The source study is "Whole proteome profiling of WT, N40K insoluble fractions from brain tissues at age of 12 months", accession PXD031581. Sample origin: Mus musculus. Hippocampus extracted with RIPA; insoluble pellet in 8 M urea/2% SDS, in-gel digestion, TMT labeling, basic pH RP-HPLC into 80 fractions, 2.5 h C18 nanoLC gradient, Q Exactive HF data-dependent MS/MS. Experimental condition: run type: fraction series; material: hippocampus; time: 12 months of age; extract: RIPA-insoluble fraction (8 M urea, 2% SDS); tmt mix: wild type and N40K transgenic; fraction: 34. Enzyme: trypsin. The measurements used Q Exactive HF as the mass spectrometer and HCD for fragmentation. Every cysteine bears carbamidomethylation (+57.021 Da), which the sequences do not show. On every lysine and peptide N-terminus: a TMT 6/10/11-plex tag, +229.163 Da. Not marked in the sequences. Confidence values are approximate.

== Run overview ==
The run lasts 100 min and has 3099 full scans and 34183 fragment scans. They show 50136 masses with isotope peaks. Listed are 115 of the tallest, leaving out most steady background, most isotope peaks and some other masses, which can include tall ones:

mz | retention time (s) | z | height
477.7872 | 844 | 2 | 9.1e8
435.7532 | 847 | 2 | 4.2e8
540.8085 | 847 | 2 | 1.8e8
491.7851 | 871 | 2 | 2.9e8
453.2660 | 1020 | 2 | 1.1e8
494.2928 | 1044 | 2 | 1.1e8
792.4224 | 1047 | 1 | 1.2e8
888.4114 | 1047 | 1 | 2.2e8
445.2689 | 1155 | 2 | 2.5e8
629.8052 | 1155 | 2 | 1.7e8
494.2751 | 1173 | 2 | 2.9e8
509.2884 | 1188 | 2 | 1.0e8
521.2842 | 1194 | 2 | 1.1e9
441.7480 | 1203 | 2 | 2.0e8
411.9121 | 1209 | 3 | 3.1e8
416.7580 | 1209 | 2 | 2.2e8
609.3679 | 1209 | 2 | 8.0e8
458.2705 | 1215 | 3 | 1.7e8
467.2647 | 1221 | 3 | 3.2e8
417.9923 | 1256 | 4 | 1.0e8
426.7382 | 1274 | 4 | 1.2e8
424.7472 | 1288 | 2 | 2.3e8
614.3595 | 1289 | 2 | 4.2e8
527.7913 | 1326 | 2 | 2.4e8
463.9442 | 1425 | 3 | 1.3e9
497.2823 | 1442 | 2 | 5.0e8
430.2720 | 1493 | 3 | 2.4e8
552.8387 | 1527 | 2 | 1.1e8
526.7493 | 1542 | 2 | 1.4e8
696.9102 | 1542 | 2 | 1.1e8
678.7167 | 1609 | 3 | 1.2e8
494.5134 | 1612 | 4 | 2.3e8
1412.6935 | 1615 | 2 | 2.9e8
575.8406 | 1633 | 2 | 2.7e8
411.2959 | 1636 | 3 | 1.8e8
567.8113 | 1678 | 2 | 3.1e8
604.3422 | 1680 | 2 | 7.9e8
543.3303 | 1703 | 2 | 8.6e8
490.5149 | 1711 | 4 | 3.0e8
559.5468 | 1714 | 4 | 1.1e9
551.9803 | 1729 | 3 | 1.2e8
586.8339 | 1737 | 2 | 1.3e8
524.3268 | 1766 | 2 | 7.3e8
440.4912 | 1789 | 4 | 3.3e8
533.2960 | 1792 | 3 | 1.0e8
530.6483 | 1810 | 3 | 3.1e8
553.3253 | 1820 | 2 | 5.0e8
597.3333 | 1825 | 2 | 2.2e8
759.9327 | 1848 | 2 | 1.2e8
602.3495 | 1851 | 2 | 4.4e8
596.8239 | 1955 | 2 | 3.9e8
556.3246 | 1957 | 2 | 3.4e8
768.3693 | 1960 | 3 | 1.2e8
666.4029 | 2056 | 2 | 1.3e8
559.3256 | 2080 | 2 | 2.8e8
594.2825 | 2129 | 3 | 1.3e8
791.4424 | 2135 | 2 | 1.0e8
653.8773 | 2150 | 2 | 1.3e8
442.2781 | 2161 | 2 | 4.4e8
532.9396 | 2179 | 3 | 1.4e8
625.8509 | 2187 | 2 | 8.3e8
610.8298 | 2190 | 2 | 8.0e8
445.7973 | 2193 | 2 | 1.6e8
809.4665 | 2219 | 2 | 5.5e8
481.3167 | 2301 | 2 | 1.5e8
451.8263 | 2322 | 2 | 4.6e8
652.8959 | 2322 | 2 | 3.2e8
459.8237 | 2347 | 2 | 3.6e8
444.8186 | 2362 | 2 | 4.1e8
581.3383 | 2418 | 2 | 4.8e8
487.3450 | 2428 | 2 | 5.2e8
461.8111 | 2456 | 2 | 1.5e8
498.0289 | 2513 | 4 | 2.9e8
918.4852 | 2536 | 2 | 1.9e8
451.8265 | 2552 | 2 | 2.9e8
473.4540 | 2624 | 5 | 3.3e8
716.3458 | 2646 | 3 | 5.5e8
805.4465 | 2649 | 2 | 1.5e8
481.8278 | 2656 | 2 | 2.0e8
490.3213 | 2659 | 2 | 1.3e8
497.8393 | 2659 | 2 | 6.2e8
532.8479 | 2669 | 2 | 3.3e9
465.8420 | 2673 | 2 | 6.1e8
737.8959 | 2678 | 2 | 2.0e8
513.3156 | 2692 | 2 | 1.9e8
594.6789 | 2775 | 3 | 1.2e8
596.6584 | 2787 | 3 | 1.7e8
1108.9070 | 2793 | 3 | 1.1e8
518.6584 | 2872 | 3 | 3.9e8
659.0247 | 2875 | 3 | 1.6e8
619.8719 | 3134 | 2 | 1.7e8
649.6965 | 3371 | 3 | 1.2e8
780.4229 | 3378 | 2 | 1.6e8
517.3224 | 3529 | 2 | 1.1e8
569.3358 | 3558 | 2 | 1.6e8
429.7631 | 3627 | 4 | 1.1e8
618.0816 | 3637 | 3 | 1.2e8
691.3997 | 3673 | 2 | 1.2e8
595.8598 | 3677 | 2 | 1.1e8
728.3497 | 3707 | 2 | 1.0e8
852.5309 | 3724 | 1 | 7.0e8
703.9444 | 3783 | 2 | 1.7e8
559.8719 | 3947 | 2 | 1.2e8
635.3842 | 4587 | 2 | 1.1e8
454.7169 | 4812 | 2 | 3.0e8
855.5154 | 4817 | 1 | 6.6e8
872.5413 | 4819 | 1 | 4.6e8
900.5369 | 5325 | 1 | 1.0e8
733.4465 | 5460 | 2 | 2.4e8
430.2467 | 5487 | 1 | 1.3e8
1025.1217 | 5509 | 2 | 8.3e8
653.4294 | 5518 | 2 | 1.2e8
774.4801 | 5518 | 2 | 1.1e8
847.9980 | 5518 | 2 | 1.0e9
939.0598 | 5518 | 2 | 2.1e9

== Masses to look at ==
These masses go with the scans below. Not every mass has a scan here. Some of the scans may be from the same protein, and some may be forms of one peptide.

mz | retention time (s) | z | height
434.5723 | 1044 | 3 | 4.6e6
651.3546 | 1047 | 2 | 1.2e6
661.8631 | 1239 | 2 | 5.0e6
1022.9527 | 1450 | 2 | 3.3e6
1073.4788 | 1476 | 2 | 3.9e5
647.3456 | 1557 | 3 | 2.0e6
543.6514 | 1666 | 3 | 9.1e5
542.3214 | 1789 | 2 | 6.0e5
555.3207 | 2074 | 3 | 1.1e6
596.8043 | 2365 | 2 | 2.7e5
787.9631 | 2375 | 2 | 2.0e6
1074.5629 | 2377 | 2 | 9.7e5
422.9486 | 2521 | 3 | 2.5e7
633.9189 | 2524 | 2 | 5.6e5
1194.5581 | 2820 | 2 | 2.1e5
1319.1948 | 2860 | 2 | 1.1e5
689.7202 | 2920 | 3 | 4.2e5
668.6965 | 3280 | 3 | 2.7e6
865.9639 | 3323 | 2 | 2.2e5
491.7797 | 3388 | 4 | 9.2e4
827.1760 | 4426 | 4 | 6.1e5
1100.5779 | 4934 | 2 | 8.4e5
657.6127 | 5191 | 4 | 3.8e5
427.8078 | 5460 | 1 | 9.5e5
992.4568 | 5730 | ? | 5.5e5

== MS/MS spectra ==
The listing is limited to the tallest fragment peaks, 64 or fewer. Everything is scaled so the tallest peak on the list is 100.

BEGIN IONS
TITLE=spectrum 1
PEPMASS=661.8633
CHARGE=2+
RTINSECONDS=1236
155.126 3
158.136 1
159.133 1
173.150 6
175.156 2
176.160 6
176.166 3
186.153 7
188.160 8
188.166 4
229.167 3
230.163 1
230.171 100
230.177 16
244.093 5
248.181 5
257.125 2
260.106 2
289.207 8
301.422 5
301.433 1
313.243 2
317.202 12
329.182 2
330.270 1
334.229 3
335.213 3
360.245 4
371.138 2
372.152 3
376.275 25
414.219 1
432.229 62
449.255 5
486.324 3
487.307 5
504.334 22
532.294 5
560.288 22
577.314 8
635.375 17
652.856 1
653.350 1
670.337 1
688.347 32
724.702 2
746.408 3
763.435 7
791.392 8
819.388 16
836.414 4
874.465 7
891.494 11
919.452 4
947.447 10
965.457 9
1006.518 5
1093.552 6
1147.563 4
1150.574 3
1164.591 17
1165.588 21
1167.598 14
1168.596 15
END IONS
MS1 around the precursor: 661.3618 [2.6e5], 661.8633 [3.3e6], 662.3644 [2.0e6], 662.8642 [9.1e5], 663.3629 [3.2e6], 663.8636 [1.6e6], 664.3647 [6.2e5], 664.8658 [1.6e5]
Proposed peptides:
1. SDQQMQK - 0.99
Explained peaks: 230.171 = whole tag, 432.229 = b2, 688.347 = b4, 376.275 = y1, 560.288 = b3, 504.334 = y2, 635.375 = y3, 819.388 = b5, 317.202 = b1, 891.494 = y5, 947.447 = b6, 289.207 = a1, 791.392 = a5, 874.465 = y5-17, 763.435 = y4, 532.294 = a3, 244.093 = internal-DQ, 487.307 = y2-17, 1006.518 = y6, 919.452 = a6, 746.408 = y4-17, 486.324 = y2-18, 372.152 = internal-DQQ, 257.125 = internal-QQ, 260.106 = internal-QM, 414.219 = b2-18, 670.337 = b4-18, 653.350 = precursor-17^2, 652.856 = precursor-18^2

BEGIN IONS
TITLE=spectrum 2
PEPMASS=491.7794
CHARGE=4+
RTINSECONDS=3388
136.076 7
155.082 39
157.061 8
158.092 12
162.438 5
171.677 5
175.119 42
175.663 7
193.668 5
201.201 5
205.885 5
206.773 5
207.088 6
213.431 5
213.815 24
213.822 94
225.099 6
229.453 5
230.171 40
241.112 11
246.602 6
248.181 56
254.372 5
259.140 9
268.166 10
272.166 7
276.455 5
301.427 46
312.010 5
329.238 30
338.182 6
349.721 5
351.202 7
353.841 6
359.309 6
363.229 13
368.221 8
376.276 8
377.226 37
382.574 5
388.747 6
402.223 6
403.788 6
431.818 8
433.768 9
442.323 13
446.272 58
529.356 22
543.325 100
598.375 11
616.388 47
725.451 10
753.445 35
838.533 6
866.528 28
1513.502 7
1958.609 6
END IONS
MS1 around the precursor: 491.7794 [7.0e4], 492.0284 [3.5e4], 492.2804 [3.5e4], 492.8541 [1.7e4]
Proposed peptides:
1. VLSSHLMHSSLPGLTR - 0.99
Explained peaks: 543.325 = y5, 446.272 = y4, 616.388 = b4, 175.119 = y1, 230.171 = whole tag, 155.082 = internal-PG, 377.226 = b5^2, 753.445 = b5, 329.238 = b1, 866.528 = b6, 529.356 = b3, 442.323 = b2, 158.092 = y1-17, 598.375 = b4-18, 725.451 = a5, 268.166 = internal-LPG, 433.768 = b6^2, 259.140 = y2-17, 368.221 = b5-18^2, 272.166 = y5^2, 838.533 = a6, 338.182 = internal-SHL, 225.099 = internal-SH, 207.088 = internal-SH-18

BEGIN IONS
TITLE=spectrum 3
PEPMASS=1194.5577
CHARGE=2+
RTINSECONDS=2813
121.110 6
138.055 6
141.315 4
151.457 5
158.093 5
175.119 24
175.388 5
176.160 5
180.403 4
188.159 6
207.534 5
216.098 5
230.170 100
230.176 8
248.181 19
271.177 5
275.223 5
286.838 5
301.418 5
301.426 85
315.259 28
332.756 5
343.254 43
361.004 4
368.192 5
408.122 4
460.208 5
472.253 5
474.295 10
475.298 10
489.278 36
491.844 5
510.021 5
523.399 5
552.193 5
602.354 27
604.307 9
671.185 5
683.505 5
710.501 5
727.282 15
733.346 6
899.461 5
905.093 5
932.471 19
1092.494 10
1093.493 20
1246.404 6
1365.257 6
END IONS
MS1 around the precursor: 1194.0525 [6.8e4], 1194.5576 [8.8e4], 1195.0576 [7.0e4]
Proposed peptides:
1. IMQSQDFTDGSNTEDSNLR via the M+1 peak - 0.98
Explained peaks: 230.170 = whole tag, 343.254 = b1, 489.278 = y4, 315.259 = a1, 602.354 = b3, 175.119 = y1, 1093.493 = y10 isotope, 932.471 = b6, 1092.494 = y10, 474.295 = b2, 604.307 = y5, 733.346 = y6, 271.177 = y2-17, 472.253 = y4-17, 158.093 = y1-17

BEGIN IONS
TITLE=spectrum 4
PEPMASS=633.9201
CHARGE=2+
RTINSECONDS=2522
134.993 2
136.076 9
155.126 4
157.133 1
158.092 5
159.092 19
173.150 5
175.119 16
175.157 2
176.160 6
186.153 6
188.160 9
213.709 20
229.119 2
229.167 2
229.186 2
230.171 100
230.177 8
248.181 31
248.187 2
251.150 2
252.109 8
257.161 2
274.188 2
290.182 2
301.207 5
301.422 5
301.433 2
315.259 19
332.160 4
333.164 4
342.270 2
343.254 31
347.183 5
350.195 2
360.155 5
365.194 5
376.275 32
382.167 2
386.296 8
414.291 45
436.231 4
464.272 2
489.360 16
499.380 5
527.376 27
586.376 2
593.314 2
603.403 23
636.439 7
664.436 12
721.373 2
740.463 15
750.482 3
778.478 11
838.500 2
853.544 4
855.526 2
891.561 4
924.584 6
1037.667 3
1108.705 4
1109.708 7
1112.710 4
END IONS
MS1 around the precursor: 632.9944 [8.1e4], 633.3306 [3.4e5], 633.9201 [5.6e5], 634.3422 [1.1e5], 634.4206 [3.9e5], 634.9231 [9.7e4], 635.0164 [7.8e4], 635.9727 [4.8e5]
Proposed peptides:
1. LALHNIK - 0.99
Explained peaks: 230.171 = whole tag, 414.291 = b2, 376.275 = y1, 343.254 = b1, 527.376 = b3, 603.403 = y3, 315.259 = a1, 489.360 = y2, 740.463 = y4, 664.436 = b4, 778.478 = b5, 252.109 = internal-HN, 386.296 = a2, 636.439 = a4, 924.584 = y6, 365.194 = internal-LHN, 499.380 = a3, 436.231 = internal-ALHN, 853.544 = y5, 891.561 = b6, 750.482 = a5, 251.150 = internal-LH, 586.376 = y3-17

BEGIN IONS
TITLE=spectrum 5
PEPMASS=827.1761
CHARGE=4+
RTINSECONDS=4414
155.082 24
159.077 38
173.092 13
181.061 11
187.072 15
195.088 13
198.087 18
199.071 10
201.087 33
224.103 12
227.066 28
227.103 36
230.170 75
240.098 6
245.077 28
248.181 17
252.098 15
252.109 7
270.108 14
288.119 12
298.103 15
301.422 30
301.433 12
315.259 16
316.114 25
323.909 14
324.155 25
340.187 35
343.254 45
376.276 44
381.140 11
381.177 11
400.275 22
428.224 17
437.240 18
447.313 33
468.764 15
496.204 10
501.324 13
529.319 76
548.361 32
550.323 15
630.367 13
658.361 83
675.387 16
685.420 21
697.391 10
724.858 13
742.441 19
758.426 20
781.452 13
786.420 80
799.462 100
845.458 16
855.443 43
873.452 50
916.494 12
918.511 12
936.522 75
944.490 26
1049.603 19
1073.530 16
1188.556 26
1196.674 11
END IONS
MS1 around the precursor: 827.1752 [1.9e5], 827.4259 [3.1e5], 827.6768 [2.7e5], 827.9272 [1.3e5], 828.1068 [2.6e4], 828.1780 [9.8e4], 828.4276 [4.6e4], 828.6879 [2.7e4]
Proposed peptides:
1. IGEEQSAEDAEDGPPELLFIHGGHTAK - 0.99
Explained peaks: 799.462 = y6, 658.361 = b4, 786.420 = b5, 529.319 = b3, 936.522 = y7, 230.170 = whole tag, 873.452 = b6, 343.254 = b1, 376.276 = y1, 855.443 = b6-18, 159.077 = internal-SA, 227.103 = internal-PE, 340.187 = internal-PEL, 201.087 = internal-AE, 447.313 = y2, 548.361 = y3, 227.066 = internal-ED-18, 245.077 = internal-ED, 1188.556 = b9, 944.490 = b7, 316.114 = internal-GEE, 324.155 = internal-PPE, 155.082 = internal-GP, 400.275 = b2, 685.420 = y4, 758.426 = a5, 1049.603 = y8, 742.441 = y5, 437.240 = internal-PPEL, 315.259 = a1, 845.458 = a6, 1073.530 = b8, 298.103 = internal-GEE-18, 550.323 = y13^3, 187.072 = internal-GE, 468.764 = y7^2, 270.108 = internal-DGP, 781.452 = y6-18, 173.092 = internal-TA, 195.088 = internal-HG, 501.324 = a3, 630.367 = a4, 288.119 = internal-SAE, 916.494 = a7, 918.511 = y7-18, 1196.674 = y9, 381.177 = internal-GPPE, 697.391 = internal-PPELLF, 252.109 = internal-HGG

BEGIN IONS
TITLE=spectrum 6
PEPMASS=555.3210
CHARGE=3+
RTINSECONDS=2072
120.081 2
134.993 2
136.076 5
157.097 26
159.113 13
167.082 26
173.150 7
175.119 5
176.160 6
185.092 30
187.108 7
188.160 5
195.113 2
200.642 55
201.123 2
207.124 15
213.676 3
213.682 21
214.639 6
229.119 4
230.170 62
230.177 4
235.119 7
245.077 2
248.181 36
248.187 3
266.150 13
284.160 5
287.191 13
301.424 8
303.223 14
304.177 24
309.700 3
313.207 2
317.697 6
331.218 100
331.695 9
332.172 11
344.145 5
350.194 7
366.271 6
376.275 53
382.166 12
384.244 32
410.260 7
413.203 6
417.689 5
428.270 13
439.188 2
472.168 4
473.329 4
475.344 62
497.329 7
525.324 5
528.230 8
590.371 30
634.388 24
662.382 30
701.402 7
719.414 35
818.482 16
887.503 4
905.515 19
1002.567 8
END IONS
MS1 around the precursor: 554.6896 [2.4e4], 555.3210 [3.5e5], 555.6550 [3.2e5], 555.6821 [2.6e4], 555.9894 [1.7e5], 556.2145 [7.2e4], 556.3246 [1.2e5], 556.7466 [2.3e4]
Proposed peptides:
1. TPPHPSVEDVK - 0.99
Explained peaks: 331.218 = b1, 475.344 = y2, 230.170 = whole tag, 376.275 = y1, 719.414 = y4, 185.092 = internal-PS, 662.382 = b4, 590.371 = y3, 157.097 = internal-PS-28, 167.082 = internal-PS-18, 634.388 = a4, 905.515 = y6, 818.482 = y5, 207.124 = internal-PH-28, 303.223 = a1, 266.150 = internal-PSV-18, 159.113 = internal-SV-28, 428.270 = b2, 332.172 = internal-PPH, 331.695 = b4^2, 1002.567 = y7, 528.230 = internal-PSVED, 187.108 = internal-SV, 701.402 = y4-18, 235.119 = internal-PH, 410.260 = b2-18, 497.329 = a3, 413.203 = internal-PSVE, 284.160 = internal-PSV, 344.145 = internal-VED, 525.324 = b3, 229.119 = internal-VE, 887.503 = y6-18, 195.113 = internal-PP, 201.123 = internal-VE-28, 245.077 = internal-ED

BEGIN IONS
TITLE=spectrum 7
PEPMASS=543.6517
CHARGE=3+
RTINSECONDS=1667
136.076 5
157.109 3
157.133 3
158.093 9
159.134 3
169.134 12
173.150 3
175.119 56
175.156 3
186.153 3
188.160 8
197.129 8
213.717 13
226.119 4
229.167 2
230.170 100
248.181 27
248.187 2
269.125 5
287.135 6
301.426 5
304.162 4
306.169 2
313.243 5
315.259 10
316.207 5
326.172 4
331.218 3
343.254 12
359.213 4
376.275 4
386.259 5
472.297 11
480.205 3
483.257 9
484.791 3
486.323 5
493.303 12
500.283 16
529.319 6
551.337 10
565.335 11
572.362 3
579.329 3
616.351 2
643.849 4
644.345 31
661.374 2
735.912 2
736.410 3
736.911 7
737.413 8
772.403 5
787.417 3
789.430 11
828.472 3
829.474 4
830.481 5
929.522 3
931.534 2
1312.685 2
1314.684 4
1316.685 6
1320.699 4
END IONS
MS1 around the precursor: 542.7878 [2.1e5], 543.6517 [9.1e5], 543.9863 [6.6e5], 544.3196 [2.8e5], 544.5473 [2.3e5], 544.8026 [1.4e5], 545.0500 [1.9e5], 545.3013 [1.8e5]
Proposed peptides:
1. LEGDQKPVER - 0.99
Explained peaks: 230.170 = whole tag, 175.119 = y1, 644.345 = b4, 500.283 = y4, 343.254 = b1, 493.303 = y6^2, 472.297 = b2, 565.335 = b6^2, 315.259 = a1, 158.093 = y1-17, 483.257 = y4-17, 529.319 = b3, 287.135 = y2-17, 772.403 = b5, 326.172 = internal-PVE, 643.849 = y9^2, 304.162 = y2, 579.329 = y8^2, 484.791 = y6-17^2, 157.109 = y1-18, 616.351 = a4

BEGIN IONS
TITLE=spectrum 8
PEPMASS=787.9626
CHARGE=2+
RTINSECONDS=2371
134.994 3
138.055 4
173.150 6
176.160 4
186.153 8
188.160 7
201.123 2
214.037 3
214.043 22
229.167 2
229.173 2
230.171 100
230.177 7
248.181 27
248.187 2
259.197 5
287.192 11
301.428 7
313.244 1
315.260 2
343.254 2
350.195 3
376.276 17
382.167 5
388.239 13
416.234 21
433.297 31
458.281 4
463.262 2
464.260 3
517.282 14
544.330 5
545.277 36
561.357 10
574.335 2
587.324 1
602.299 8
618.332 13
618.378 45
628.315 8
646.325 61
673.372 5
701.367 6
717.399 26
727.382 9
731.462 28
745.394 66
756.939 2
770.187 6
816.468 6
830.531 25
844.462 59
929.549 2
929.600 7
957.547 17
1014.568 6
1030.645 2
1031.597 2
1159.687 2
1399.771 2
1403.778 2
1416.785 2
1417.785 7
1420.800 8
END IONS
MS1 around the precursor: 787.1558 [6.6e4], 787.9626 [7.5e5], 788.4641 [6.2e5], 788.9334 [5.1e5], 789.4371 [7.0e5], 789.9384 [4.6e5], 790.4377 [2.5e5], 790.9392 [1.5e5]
Proposed peptides:
1. GEETVVIGQGK - 0.99
Explained peaks: 230.171 = whole tag, 745.394 = b5, 646.325 = b4, 844.462 = b6, 618.378 = y4, 545.277 = b3, 433.297 = y2, 731.462 = y5, 717.399 = a5, 830.531 = y6, 416.234 = b2, 957.547 = b7, 376.276 = y1, 517.282 = a3, 388.239 = a2, 618.332 = a4, 287.192 = b1, 561.357 = y3, 727.382 = b5-18, 628.315 = b4-18, 929.600 = y7, 1014.568 = b8, 816.468 = a6, 544.330 = y3-17, 259.197 = a1, 929.549 = a7, 1030.645 = y8, 1159.687 = y9, 201.123 = internal-TV

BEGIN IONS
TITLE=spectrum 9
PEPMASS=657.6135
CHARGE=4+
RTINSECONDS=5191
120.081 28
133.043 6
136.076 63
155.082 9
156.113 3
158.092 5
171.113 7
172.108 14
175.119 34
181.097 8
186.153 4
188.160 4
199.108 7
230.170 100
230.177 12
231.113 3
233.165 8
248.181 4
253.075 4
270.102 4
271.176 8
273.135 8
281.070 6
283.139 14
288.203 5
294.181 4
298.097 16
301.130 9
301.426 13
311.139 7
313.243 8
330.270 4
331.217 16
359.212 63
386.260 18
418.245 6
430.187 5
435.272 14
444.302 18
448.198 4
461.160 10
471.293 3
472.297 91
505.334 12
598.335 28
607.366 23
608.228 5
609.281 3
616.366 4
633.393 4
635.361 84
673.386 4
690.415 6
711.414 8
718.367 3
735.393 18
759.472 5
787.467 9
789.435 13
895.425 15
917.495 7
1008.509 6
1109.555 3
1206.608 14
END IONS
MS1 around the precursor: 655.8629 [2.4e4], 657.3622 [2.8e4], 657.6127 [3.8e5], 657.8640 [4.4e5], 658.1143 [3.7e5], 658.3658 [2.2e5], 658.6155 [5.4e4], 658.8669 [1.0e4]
Proposed peptides:
1. ELYPGQFKPTICHYFIR - 0.99
Explained peaks: 230.170 = whole tag, 472.297 = b2, 635.361 = b3, 136.076 = immonium Y, 359.212 = b1, 175.119 = y1, 598.335 = y4, 120.081 = immonium F, 607.366 = a3, 735.393 = y5, 444.302 = a2, 331.217 = a1, 298.097 = internal-CH, 895.425 = y6, 283.139 = internal-PGQ, 1206.608 = y9, 435.272 = y3, 789.435 = b5, 505.334 = internal-FK, 461.160 = internal-CHY, 787.467 = internal-PGQFK, 155.082 = internal-PG, 301.130 = internal-HY, 181.097 = internal-PT-18, 711.414 = b8^2, 271.176 = y2-17, 273.135 = internal-HY-28, 199.108 = internal-PT, 917.495 = b6, 171.113 = internal-PT-28, 311.139 = internal-YF, 133.043 = immonium C(cam), 690.415 = internal-GQFK, 1008.509 = y7, 418.245 = y3-17, 608.228 = internal-CHYF, 158.092 = y1-17, 288.203 = y2, 270.102 = internal-CH-28, 633.393 = internal-QFK, 448.198 = internal-HYF, 609.281 = internal-PTICH, 718.367 = y5-17, 1109.555 = y8

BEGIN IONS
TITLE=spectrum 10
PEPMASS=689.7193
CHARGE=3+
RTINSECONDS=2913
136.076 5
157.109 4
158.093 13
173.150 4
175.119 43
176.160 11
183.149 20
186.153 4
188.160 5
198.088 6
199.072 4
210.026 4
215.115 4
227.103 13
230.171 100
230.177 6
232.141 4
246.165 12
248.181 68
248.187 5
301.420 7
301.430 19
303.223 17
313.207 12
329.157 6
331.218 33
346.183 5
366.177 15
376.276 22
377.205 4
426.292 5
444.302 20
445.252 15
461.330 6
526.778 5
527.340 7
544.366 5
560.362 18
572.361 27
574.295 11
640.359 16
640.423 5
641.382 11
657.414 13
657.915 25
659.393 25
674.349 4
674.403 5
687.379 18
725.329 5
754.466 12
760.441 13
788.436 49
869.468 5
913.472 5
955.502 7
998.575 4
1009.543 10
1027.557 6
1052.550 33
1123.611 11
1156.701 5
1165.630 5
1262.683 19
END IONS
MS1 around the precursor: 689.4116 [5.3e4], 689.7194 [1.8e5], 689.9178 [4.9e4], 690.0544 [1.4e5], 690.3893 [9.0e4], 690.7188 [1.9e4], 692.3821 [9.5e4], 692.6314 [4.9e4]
Proposed peptides:
1. TLQSEPLPERLEVNGR - 0.99
Explained peaks: 230.171 = whole tag, 788.436 = b5, 175.119 = y1, 331.218 = b1, 1052.550 = y9-17, 572.361 = b3, 659.393 = b4, 444.302 = b2, 1262.683 = y11-17, 687.379 = y6, 303.223 = a1, 640.359 = y11^2, 445.252 = y4, 227.103 = internal-EP, 158.093 = y1-17, 760.441 = a5, 574.295 = y5, 641.382 = b4-18, 955.502 = y8-17, 329.157 = y3-17, 426.292 = b2-18, 346.183 = y3, 544.366 = a3, 1165.630 = y10-17, 526.778 = y9-17^2, 998.575 = b7, 232.141 = y2, 215.115 = y2-17, 157.109 = y1-18

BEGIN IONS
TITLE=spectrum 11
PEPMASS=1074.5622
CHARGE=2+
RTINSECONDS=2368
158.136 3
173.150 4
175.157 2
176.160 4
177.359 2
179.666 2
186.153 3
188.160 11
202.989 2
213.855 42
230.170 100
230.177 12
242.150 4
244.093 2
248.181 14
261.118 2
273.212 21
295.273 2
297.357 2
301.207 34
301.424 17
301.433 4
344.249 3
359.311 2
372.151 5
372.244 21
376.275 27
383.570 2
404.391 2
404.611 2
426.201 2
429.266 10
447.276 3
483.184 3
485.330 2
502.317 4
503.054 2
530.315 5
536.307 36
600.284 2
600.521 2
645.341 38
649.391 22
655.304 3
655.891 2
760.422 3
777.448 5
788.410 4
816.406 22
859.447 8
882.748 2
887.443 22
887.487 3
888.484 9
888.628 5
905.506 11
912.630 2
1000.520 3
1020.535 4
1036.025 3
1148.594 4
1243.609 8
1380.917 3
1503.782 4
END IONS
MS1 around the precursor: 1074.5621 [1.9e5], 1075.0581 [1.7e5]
Proposed peptides:
1. AAGTDGNALQDQQLCK - 0.99
Explained peaks: 230.170 = whole tag, 645.341 = b5, 536.307 = y2, 301.207 = b1, 376.275 = y1, 887.443 = b8, 816.406 = b7, 649.391 = y3, 372.244 = b2, 273.212 = a1, 905.506 = y5, 429.266 = b3, 888.484 = y5-17, 1243.609 = b11, 859.447 = a8, 530.315 = b4, 777.448 = y4, 372.151 = internal-QDQ, 788.410 = a7, 1148.594 = y7, 1020.535 = y6, 1503.782 = y11, 502.317 = a4, 242.150 = internal-LQ, 1000.520 = b9, 344.249 = a2, 760.422 = y4-17, 244.093 = internal-QD

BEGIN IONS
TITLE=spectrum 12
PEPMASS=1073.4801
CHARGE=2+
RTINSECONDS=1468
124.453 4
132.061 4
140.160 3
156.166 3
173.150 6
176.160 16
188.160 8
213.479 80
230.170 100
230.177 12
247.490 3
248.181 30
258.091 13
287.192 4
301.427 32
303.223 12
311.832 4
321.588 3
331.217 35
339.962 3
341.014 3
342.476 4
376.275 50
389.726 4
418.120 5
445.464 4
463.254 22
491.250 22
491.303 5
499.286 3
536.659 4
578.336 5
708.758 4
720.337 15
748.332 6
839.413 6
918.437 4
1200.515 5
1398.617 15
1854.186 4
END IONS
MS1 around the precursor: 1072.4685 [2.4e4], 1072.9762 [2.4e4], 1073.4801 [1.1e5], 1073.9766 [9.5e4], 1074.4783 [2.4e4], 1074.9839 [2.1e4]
Proposed peptides:
1. TCPCPTGGSCTCSDK - 0.99
Explained peaks: 230.170 = whole tag, 376.275 = y1, 331.217 = b1, 491.250 = b2, 463.254 = a2, 720.337 = a4, 1398.617 = y11, 303.223 = a1, 839.413 = y5, 748.332 = b4, 1200.515 = y9, 418.120 = internal-CPC, 491.303 = y2, 578.336 = y3

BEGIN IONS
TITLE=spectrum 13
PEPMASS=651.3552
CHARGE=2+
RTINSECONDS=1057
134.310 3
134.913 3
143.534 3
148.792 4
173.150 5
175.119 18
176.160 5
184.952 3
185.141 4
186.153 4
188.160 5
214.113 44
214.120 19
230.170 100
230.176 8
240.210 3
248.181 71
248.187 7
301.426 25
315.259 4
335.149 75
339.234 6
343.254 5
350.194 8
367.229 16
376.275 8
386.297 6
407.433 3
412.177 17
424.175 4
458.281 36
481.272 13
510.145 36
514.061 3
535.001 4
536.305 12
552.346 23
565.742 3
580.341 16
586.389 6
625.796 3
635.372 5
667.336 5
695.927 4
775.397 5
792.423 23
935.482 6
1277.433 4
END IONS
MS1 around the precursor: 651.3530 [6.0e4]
Proposed peptides:
1. HGNEVCK - 0.90
Explained peaks: 230.170 = whole tag, 367.229 = b1, 536.305 = y2, 376.275 = y1, 935.482 = y6, 339.234 = a1, 635.372 = y3, 667.336 = b4

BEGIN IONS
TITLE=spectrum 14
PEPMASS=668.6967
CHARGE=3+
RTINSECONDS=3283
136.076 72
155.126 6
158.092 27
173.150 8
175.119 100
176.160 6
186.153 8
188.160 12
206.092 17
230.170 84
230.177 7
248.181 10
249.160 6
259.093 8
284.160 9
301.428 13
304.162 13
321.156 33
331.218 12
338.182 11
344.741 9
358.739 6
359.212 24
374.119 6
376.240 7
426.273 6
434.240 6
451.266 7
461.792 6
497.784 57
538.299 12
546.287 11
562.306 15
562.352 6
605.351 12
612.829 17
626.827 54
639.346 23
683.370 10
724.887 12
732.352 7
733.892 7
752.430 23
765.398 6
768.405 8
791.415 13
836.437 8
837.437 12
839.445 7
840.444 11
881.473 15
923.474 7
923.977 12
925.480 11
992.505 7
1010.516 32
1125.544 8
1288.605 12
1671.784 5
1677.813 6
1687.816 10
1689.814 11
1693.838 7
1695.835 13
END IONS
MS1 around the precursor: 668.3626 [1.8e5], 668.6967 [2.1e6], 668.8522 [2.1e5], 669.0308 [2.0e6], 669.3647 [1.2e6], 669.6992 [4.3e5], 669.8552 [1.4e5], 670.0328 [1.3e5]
Proposed peptides:
1. EKYDEEITSLYR - 0.99
Explained peaks: 175.119 = y1, 230.170 = whole tag, 136.076 = immonium Y, 497.784 = b4^2, 626.827 = b6^2, 321.156 = y2-17, 1010.516 = y8, 158.092 = y1-17, 359.212 = b1, 752.430 = y6, 639.346 = y5, 562.306 = b5^2, 881.473 = y7, 331.218 = a1, 538.299 = y4, 724.887 = b8-18^2, 1288.605 = y10, 338.182 = y2, 683.370 = b7^2, 768.405 = b9-18^2, 1125.544 = y9, 259.093 = internal-EE, 733.892 = b8^2, 992.505 = y8-18, 451.266 = y3, 434.240 = y3-17, 374.119 = internal-DEE, 765.398 = internal-KYDE, 358.739 = b2^2

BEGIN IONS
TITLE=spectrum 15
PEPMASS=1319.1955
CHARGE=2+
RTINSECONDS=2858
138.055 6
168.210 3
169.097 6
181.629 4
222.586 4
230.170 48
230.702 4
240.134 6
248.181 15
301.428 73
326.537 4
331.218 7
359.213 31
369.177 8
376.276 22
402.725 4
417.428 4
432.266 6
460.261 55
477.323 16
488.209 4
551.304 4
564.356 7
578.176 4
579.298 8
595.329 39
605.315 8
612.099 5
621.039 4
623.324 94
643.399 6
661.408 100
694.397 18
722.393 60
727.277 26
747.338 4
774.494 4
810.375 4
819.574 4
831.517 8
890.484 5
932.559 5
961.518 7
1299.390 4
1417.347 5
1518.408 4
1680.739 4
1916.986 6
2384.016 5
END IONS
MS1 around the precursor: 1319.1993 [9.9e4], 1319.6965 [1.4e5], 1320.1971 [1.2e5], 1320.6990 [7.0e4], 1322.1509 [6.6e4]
Proposed peptides:
1. ETYVPAAEASSNQQTGLPSTK - 0.99
Explained peaks: 661.408 = y4, 623.324 = b3, 722.393 = b4, 460.261 = b2, 230.170 = whole tag, 595.329 = a3, 359.213 = b1, 376.276 = y1, 694.397 = a4, 477.323 = y2, 831.517 = y6, 369.177 = internal-PAAE, 605.315 = b3-18, 564.356 = y3, 331.218 = a1, 961.518 = b7, 240.134 = internal-PAA, 432.266 = a2, 169.097 = internal-PA, 643.399 = y4-18, 932.559 = y7, 890.484 = b6, 774.494 = y5

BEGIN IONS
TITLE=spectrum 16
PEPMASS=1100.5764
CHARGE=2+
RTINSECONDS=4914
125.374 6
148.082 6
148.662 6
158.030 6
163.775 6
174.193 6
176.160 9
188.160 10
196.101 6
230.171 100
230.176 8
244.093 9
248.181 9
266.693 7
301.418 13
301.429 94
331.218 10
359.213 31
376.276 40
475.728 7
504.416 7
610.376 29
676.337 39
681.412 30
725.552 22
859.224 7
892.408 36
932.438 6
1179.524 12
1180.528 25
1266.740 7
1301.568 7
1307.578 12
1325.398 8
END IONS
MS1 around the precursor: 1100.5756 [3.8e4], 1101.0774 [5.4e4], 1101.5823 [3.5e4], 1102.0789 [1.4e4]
Proposed peptides:
1. ETTDTDTADQVIASFK - 0.99
Explained peaks: 230.171 = whole tag, 376.276 = y1, 676.337 = b4, 892.408 = b6, 359.213 = b1, 681.412 = y4, 610.376 = y3, 1179.524 = b9, 1307.578 = b10, 331.218 = a1

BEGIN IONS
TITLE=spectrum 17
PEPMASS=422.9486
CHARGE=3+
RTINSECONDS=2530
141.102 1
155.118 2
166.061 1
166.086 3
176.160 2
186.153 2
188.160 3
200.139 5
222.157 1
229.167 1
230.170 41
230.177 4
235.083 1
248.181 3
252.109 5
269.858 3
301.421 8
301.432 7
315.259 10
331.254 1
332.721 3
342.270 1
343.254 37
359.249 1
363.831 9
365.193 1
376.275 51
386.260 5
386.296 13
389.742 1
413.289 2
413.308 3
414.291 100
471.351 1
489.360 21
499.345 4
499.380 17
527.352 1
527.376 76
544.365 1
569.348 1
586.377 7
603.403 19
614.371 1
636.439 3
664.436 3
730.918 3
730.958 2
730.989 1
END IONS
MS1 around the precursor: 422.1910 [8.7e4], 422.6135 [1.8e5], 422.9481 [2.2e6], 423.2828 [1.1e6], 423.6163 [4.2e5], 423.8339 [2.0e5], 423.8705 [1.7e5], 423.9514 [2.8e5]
The same neutral mass as scan 4, in a different charge state and at about the same time. Shared peaks include that scan's b1, b2, b3, b4, y1, y2 and y3.
Proposed peptides:
1. LALHNIK - 0.99
Explained peaks: 414.291 = b2, 527.376 = b3, 376.275 = y1, 230.170 = whole tag, 343.254 = b1, 489.360 = y2, 603.403 = y3, 499.380 = a3, 386.296 = a2, 315.259 = a1, 586.377 = y3-17, 252.109 = internal-HN, 636.439 = a4, 332.721 = b4^2, 664.436 = b4, 359.249 = y1-17, 389.742 = b5^2, 365.193 = internal-LHN, 471.351 = y2-18

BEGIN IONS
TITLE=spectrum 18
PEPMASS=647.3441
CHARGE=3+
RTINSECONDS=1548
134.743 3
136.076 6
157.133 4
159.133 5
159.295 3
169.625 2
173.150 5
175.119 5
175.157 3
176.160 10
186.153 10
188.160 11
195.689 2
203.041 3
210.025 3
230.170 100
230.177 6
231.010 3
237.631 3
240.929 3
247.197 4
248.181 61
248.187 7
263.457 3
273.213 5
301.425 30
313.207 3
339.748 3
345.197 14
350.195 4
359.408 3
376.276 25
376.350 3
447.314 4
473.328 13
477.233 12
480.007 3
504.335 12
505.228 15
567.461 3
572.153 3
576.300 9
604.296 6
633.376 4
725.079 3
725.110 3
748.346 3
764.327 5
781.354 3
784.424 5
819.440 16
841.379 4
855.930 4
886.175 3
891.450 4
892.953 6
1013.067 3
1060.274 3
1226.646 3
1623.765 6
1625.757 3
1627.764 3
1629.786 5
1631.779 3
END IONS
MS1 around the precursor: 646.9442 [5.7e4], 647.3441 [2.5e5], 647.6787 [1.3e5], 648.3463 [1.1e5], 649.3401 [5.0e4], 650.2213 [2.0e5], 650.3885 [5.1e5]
Proposed peptides:
1. DCVCKGEEGAK - 0.99
Explained peaks: 230.170 = whole tag, 376.276 = y1, 819.440 = y6, 505.228 = b2, 345.197 = b1, 477.233 = a2, 504.335 = y3, 576.300 = a3, 604.296 = b3, 764.327 = b4, 633.376 = y4, 447.314 = y2

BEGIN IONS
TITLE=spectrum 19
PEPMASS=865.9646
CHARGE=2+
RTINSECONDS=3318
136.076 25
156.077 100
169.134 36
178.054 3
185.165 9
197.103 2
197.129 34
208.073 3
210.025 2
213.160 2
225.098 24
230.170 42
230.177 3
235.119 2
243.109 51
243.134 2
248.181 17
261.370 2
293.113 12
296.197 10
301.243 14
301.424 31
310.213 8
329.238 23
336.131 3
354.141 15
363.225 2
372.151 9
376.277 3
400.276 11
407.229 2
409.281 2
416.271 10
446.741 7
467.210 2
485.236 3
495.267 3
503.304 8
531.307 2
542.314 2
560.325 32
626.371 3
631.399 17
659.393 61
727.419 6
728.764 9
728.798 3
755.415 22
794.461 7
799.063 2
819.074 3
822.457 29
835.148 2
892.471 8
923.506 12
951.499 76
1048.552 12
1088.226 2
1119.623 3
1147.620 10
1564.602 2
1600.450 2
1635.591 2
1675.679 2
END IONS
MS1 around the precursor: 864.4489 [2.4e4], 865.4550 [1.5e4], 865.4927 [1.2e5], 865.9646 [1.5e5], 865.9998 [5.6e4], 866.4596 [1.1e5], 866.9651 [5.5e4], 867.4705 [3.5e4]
Proposed peptides:
1. VSSGVYEPVVIESH - 0.99
Explained peaks: 156.077 = y1, 951.499 = b7, 659.393 = b5, 243.109 = y2, 230.170 = whole tag, 169.134 = internal-PV-28, 197.129 = internal-PV, 560.325 = b4, 822.457 = b6, 136.076 = immonium Y, 225.098 = y2-18, 329.238 = b1, 631.399 = a5, 354.141 = y3-18, 301.243 = a1, 923.506 = a7, 1048.552 = b8, 293.113 = internal-YE, 1147.620 = b9, 296.197 = internal-PVV, 416.271 = b2, 372.151 = y3, 185.165 = internal-VI-28, 503.304 = b3, 794.461 = a6, 485.236 = y4, 1119.623 = a9, 213.160 = internal-VI, 542.314 = b4-18, 243.134 = internal-IE, 409.281 = internal-PVVI

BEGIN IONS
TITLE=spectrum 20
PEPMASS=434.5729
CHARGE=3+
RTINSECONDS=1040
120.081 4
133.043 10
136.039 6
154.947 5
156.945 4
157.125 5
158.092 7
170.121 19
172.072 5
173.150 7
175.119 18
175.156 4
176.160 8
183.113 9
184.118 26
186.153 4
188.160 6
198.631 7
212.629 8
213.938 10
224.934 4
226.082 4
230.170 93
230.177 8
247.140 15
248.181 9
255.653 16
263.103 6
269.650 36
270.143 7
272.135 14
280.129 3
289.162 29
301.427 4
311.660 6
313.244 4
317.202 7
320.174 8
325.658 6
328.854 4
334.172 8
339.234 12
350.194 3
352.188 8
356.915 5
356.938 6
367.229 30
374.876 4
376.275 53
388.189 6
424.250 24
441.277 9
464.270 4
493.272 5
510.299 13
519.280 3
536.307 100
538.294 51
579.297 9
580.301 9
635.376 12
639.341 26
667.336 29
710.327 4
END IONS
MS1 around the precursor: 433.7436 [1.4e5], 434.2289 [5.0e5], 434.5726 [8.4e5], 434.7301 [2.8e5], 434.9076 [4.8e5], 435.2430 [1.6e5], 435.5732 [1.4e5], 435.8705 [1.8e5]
The same neutral mass as scan 13, at another charge and at about the same time. The peaks in common include scan 13's b1, b4, y1, y2 and y3.
Proposed peptides:
1. HGNEVCK - 0.99
Explained peaks: 536.307 = y2, 230.170 = whole tag, 376.275 = y1, 538.294 = b3, 269.650 = b3^2, 367.229 = b1, 667.336 = b4, 639.341 = a4, 184.118 = b1^2, 424.250 = b2, 510.299 = a3, 339.234 = a1, 635.376 = y3, 133.043 = immonium C(cam), 334.172 = b4^2, 212.629 = b2^2, 325.658 = b4-17^2, 172.072 = internal-GN, 519.280 = y2-17

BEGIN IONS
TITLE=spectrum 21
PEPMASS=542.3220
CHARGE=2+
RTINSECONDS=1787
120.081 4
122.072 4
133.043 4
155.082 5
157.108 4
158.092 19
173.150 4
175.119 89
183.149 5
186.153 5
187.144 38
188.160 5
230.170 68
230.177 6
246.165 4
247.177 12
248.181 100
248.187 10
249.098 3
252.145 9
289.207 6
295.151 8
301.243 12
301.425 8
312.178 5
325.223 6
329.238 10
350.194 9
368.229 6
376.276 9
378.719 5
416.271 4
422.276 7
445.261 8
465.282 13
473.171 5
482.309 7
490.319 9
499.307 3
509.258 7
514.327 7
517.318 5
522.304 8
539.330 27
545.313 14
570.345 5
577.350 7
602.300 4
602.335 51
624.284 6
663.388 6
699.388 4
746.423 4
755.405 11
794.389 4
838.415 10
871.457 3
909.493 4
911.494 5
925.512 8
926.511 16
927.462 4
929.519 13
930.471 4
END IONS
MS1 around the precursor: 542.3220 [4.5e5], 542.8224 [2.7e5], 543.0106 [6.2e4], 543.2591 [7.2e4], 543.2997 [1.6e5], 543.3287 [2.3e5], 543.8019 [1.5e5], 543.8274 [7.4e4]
Proposed peptides:
1. VSEGPPLR - 0.99
Explained peaks: 175.119 = y1, 230.170 = whole tag, 602.335 = b4, 539.330 = y5, 158.092 = y1-17, 545.313 = b3, 465.282 = y4-17, 301.243 = a1, 755.405 = y7, 329.238 = b1, 522.304 = y5-17, 482.309 = y4, 368.229 = y3-17, 517.318 = a3, 699.388 = b5, 157.108 = y1-18, 416.271 = b2

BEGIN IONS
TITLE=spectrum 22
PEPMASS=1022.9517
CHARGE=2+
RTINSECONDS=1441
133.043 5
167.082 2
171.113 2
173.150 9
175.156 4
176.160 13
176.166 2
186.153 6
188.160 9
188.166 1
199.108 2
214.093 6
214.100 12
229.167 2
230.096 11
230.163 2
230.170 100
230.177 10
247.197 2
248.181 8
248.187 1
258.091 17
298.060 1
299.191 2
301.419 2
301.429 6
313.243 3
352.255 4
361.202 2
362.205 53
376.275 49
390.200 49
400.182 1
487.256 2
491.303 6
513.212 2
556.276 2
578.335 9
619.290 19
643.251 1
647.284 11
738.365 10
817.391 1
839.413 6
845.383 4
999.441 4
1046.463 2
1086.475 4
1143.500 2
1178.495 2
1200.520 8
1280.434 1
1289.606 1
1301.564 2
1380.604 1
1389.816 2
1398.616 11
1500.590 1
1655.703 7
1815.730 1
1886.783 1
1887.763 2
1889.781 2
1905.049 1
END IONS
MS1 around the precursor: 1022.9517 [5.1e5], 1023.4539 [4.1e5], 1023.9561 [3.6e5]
Relative to scan 12, the neutral mass is about 101.06 Da lighter. Recurring here: that scan's y1, y2, y3, y5, y9 and y11. Moved by the same mass: that scan's b2 to 390.200 (b1 here), b4 to 647.284 (b3 here).
Proposed peptides:
1. CPCPTGGSCTCSDK - 0.99
Explained peaks: 230.170 = whole tag, 362.205 = a1, 390.200 = b1, 376.275 = y1, 619.290 = a3, 258.091 = internal-PC, 230.096 = internal-PC-28, 1398.616 = y11, 647.284 = b3, 738.365 = y4, 578.335 = y3, 1200.520 = y9, 1655.703 = y13, 491.303 = y2, 839.413 = y5, 133.043 = immonium C(cam), 999.441 = y6, 1086.475 = y7, 845.383 = b5, 1143.500 = y8, 487.256 = b2, 171.113 = internal-PT-28, 1301.564 = y10, 199.108 = internal-PT, 513.212 = internal-PCPTG, 1046.463 = b8, 817.391 = a5, 1380.604 = y11-18, 400.182 = internal-PTGGS

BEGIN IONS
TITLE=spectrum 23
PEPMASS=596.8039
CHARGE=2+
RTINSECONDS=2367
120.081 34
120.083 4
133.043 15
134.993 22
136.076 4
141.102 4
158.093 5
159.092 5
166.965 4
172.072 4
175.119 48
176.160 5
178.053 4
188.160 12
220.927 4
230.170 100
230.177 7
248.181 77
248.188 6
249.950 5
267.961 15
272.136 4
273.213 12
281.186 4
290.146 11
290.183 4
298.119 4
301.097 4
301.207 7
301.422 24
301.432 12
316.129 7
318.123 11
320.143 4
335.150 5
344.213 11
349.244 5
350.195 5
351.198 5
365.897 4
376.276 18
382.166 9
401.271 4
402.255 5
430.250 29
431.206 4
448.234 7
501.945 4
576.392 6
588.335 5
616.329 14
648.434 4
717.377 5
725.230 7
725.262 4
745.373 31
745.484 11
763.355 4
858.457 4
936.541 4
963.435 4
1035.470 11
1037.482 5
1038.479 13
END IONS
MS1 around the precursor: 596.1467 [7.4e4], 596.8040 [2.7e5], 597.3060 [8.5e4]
Proposed peptides:
1. AEWELCR - 0.99
Explained peaks: 230.170 = whole tag, 175.119 = y1, 745.373 = b4, 430.250 = b2, 133.043 = immonium C(cam), 616.329 = b3, 273.213 = a1, 318.123 = y2-17, 448.234 = y3, 301.207 = b1, 588.335 = a3, 159.092 = immonium W, 717.377 = a4, 402.255 = a2, 335.150 = y2, 158.093 = y1-17, 763.355 = y5, 858.457 = b5, 431.206 = y3-17

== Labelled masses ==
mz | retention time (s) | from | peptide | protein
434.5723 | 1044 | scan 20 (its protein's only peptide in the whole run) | HGNEVCK | Agfg1 (rests on one peptide)
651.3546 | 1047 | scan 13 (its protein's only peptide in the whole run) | HGNEVCK | Agfg1 (rests on one peptide)
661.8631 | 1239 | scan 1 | SDQQMQK | Ebna1bp2
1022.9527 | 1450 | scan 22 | CPCPTGGSCTCSDK | Mt3
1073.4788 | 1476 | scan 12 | TCPCPTGGSCTCSDK | Mt3
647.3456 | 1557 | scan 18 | DCVCKGEEGAK | Mt3
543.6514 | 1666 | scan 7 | LEGDQKPVER | Ebna1bp2
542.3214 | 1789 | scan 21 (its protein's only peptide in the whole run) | VSEGPPLR | Dlc1 (rests on one peptide)
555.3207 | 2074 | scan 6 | TPPHPSVEDVK | Dmxl2
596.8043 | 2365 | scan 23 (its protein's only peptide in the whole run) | AEWELCR | Synaptic plasticity regulator PANTS (Q3U595) (rests on one peptide)
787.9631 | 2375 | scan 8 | GEETVVIGQGK | Kif5c
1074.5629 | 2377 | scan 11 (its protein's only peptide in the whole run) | AAGTDGNALQDQQLCK | Arap2 (rests on one peptide)
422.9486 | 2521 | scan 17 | LALHNIK | Dmxl2
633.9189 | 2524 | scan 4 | LALHNIK | Dmxl2
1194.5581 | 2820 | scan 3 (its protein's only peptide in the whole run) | IMQSQDFTDGSNTEDSNLR via the M+1 peak | Eeig1 (rests on one peptide)
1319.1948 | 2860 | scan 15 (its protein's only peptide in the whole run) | ETYVPAAEASSNQQTGLPSTK | Rbm5 (rests on one peptide)
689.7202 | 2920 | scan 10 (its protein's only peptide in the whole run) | TLQSEPLPERLEVNGR | Stau1 (rests on one peptide)
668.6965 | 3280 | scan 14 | EKYDEEITSLYR | Kif5c
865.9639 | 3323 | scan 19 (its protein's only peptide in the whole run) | VSSGVYEPVVIESH | Eeig1 (rests on one peptide)
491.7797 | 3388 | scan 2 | VLSSHLMHSSLPGLTR | Dmxl2
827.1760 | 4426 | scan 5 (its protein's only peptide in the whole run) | IGEEQSAEDAEDGPPELLFIHGGHTAK | Rbbp7 (rests on one peptide)
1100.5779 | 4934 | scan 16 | ETTDTDTADQVIASFK | Actn4
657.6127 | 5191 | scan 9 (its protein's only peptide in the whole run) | ELYPGQFKPTICHYFIR | Sirt2 (rests on one peptide)
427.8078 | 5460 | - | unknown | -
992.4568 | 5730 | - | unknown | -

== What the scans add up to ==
- Scans 1 and 7: 2 peptides of Probable rRNA-processing protein EBP2 (Ebna1bp2, Q9D903). These scans cover residues 143-149 and 213-222 of its 306 residues.
- Scans 2, 4, 6 and 17: 3 peptides of DmX-like protein 2 (Dmxl2, Q8BPN8). These scans cover residues 1512-1527, 2237-2247 and 2513-2519 of its 3032 residues.
- Scans 3 and 19: 2 peptides of Early estrogen-induced gene 1 protein (Eeig1, Q78T81). These scans cover residues 341-359 and 379-392 of its 392 residues.
- Scans 8 and 14: 2 peptides of Kinesin heavy chain isoform 5C (Kif5c, P28738). These scans cover residues 35-45 and 414-425 of its 956 residues.
- Scans 12, 18 and 22: 3 peptides of Metallothionein-3 (Mt3, P28184). These scans cover residues 5-19 and 48-58 of its 68 residues.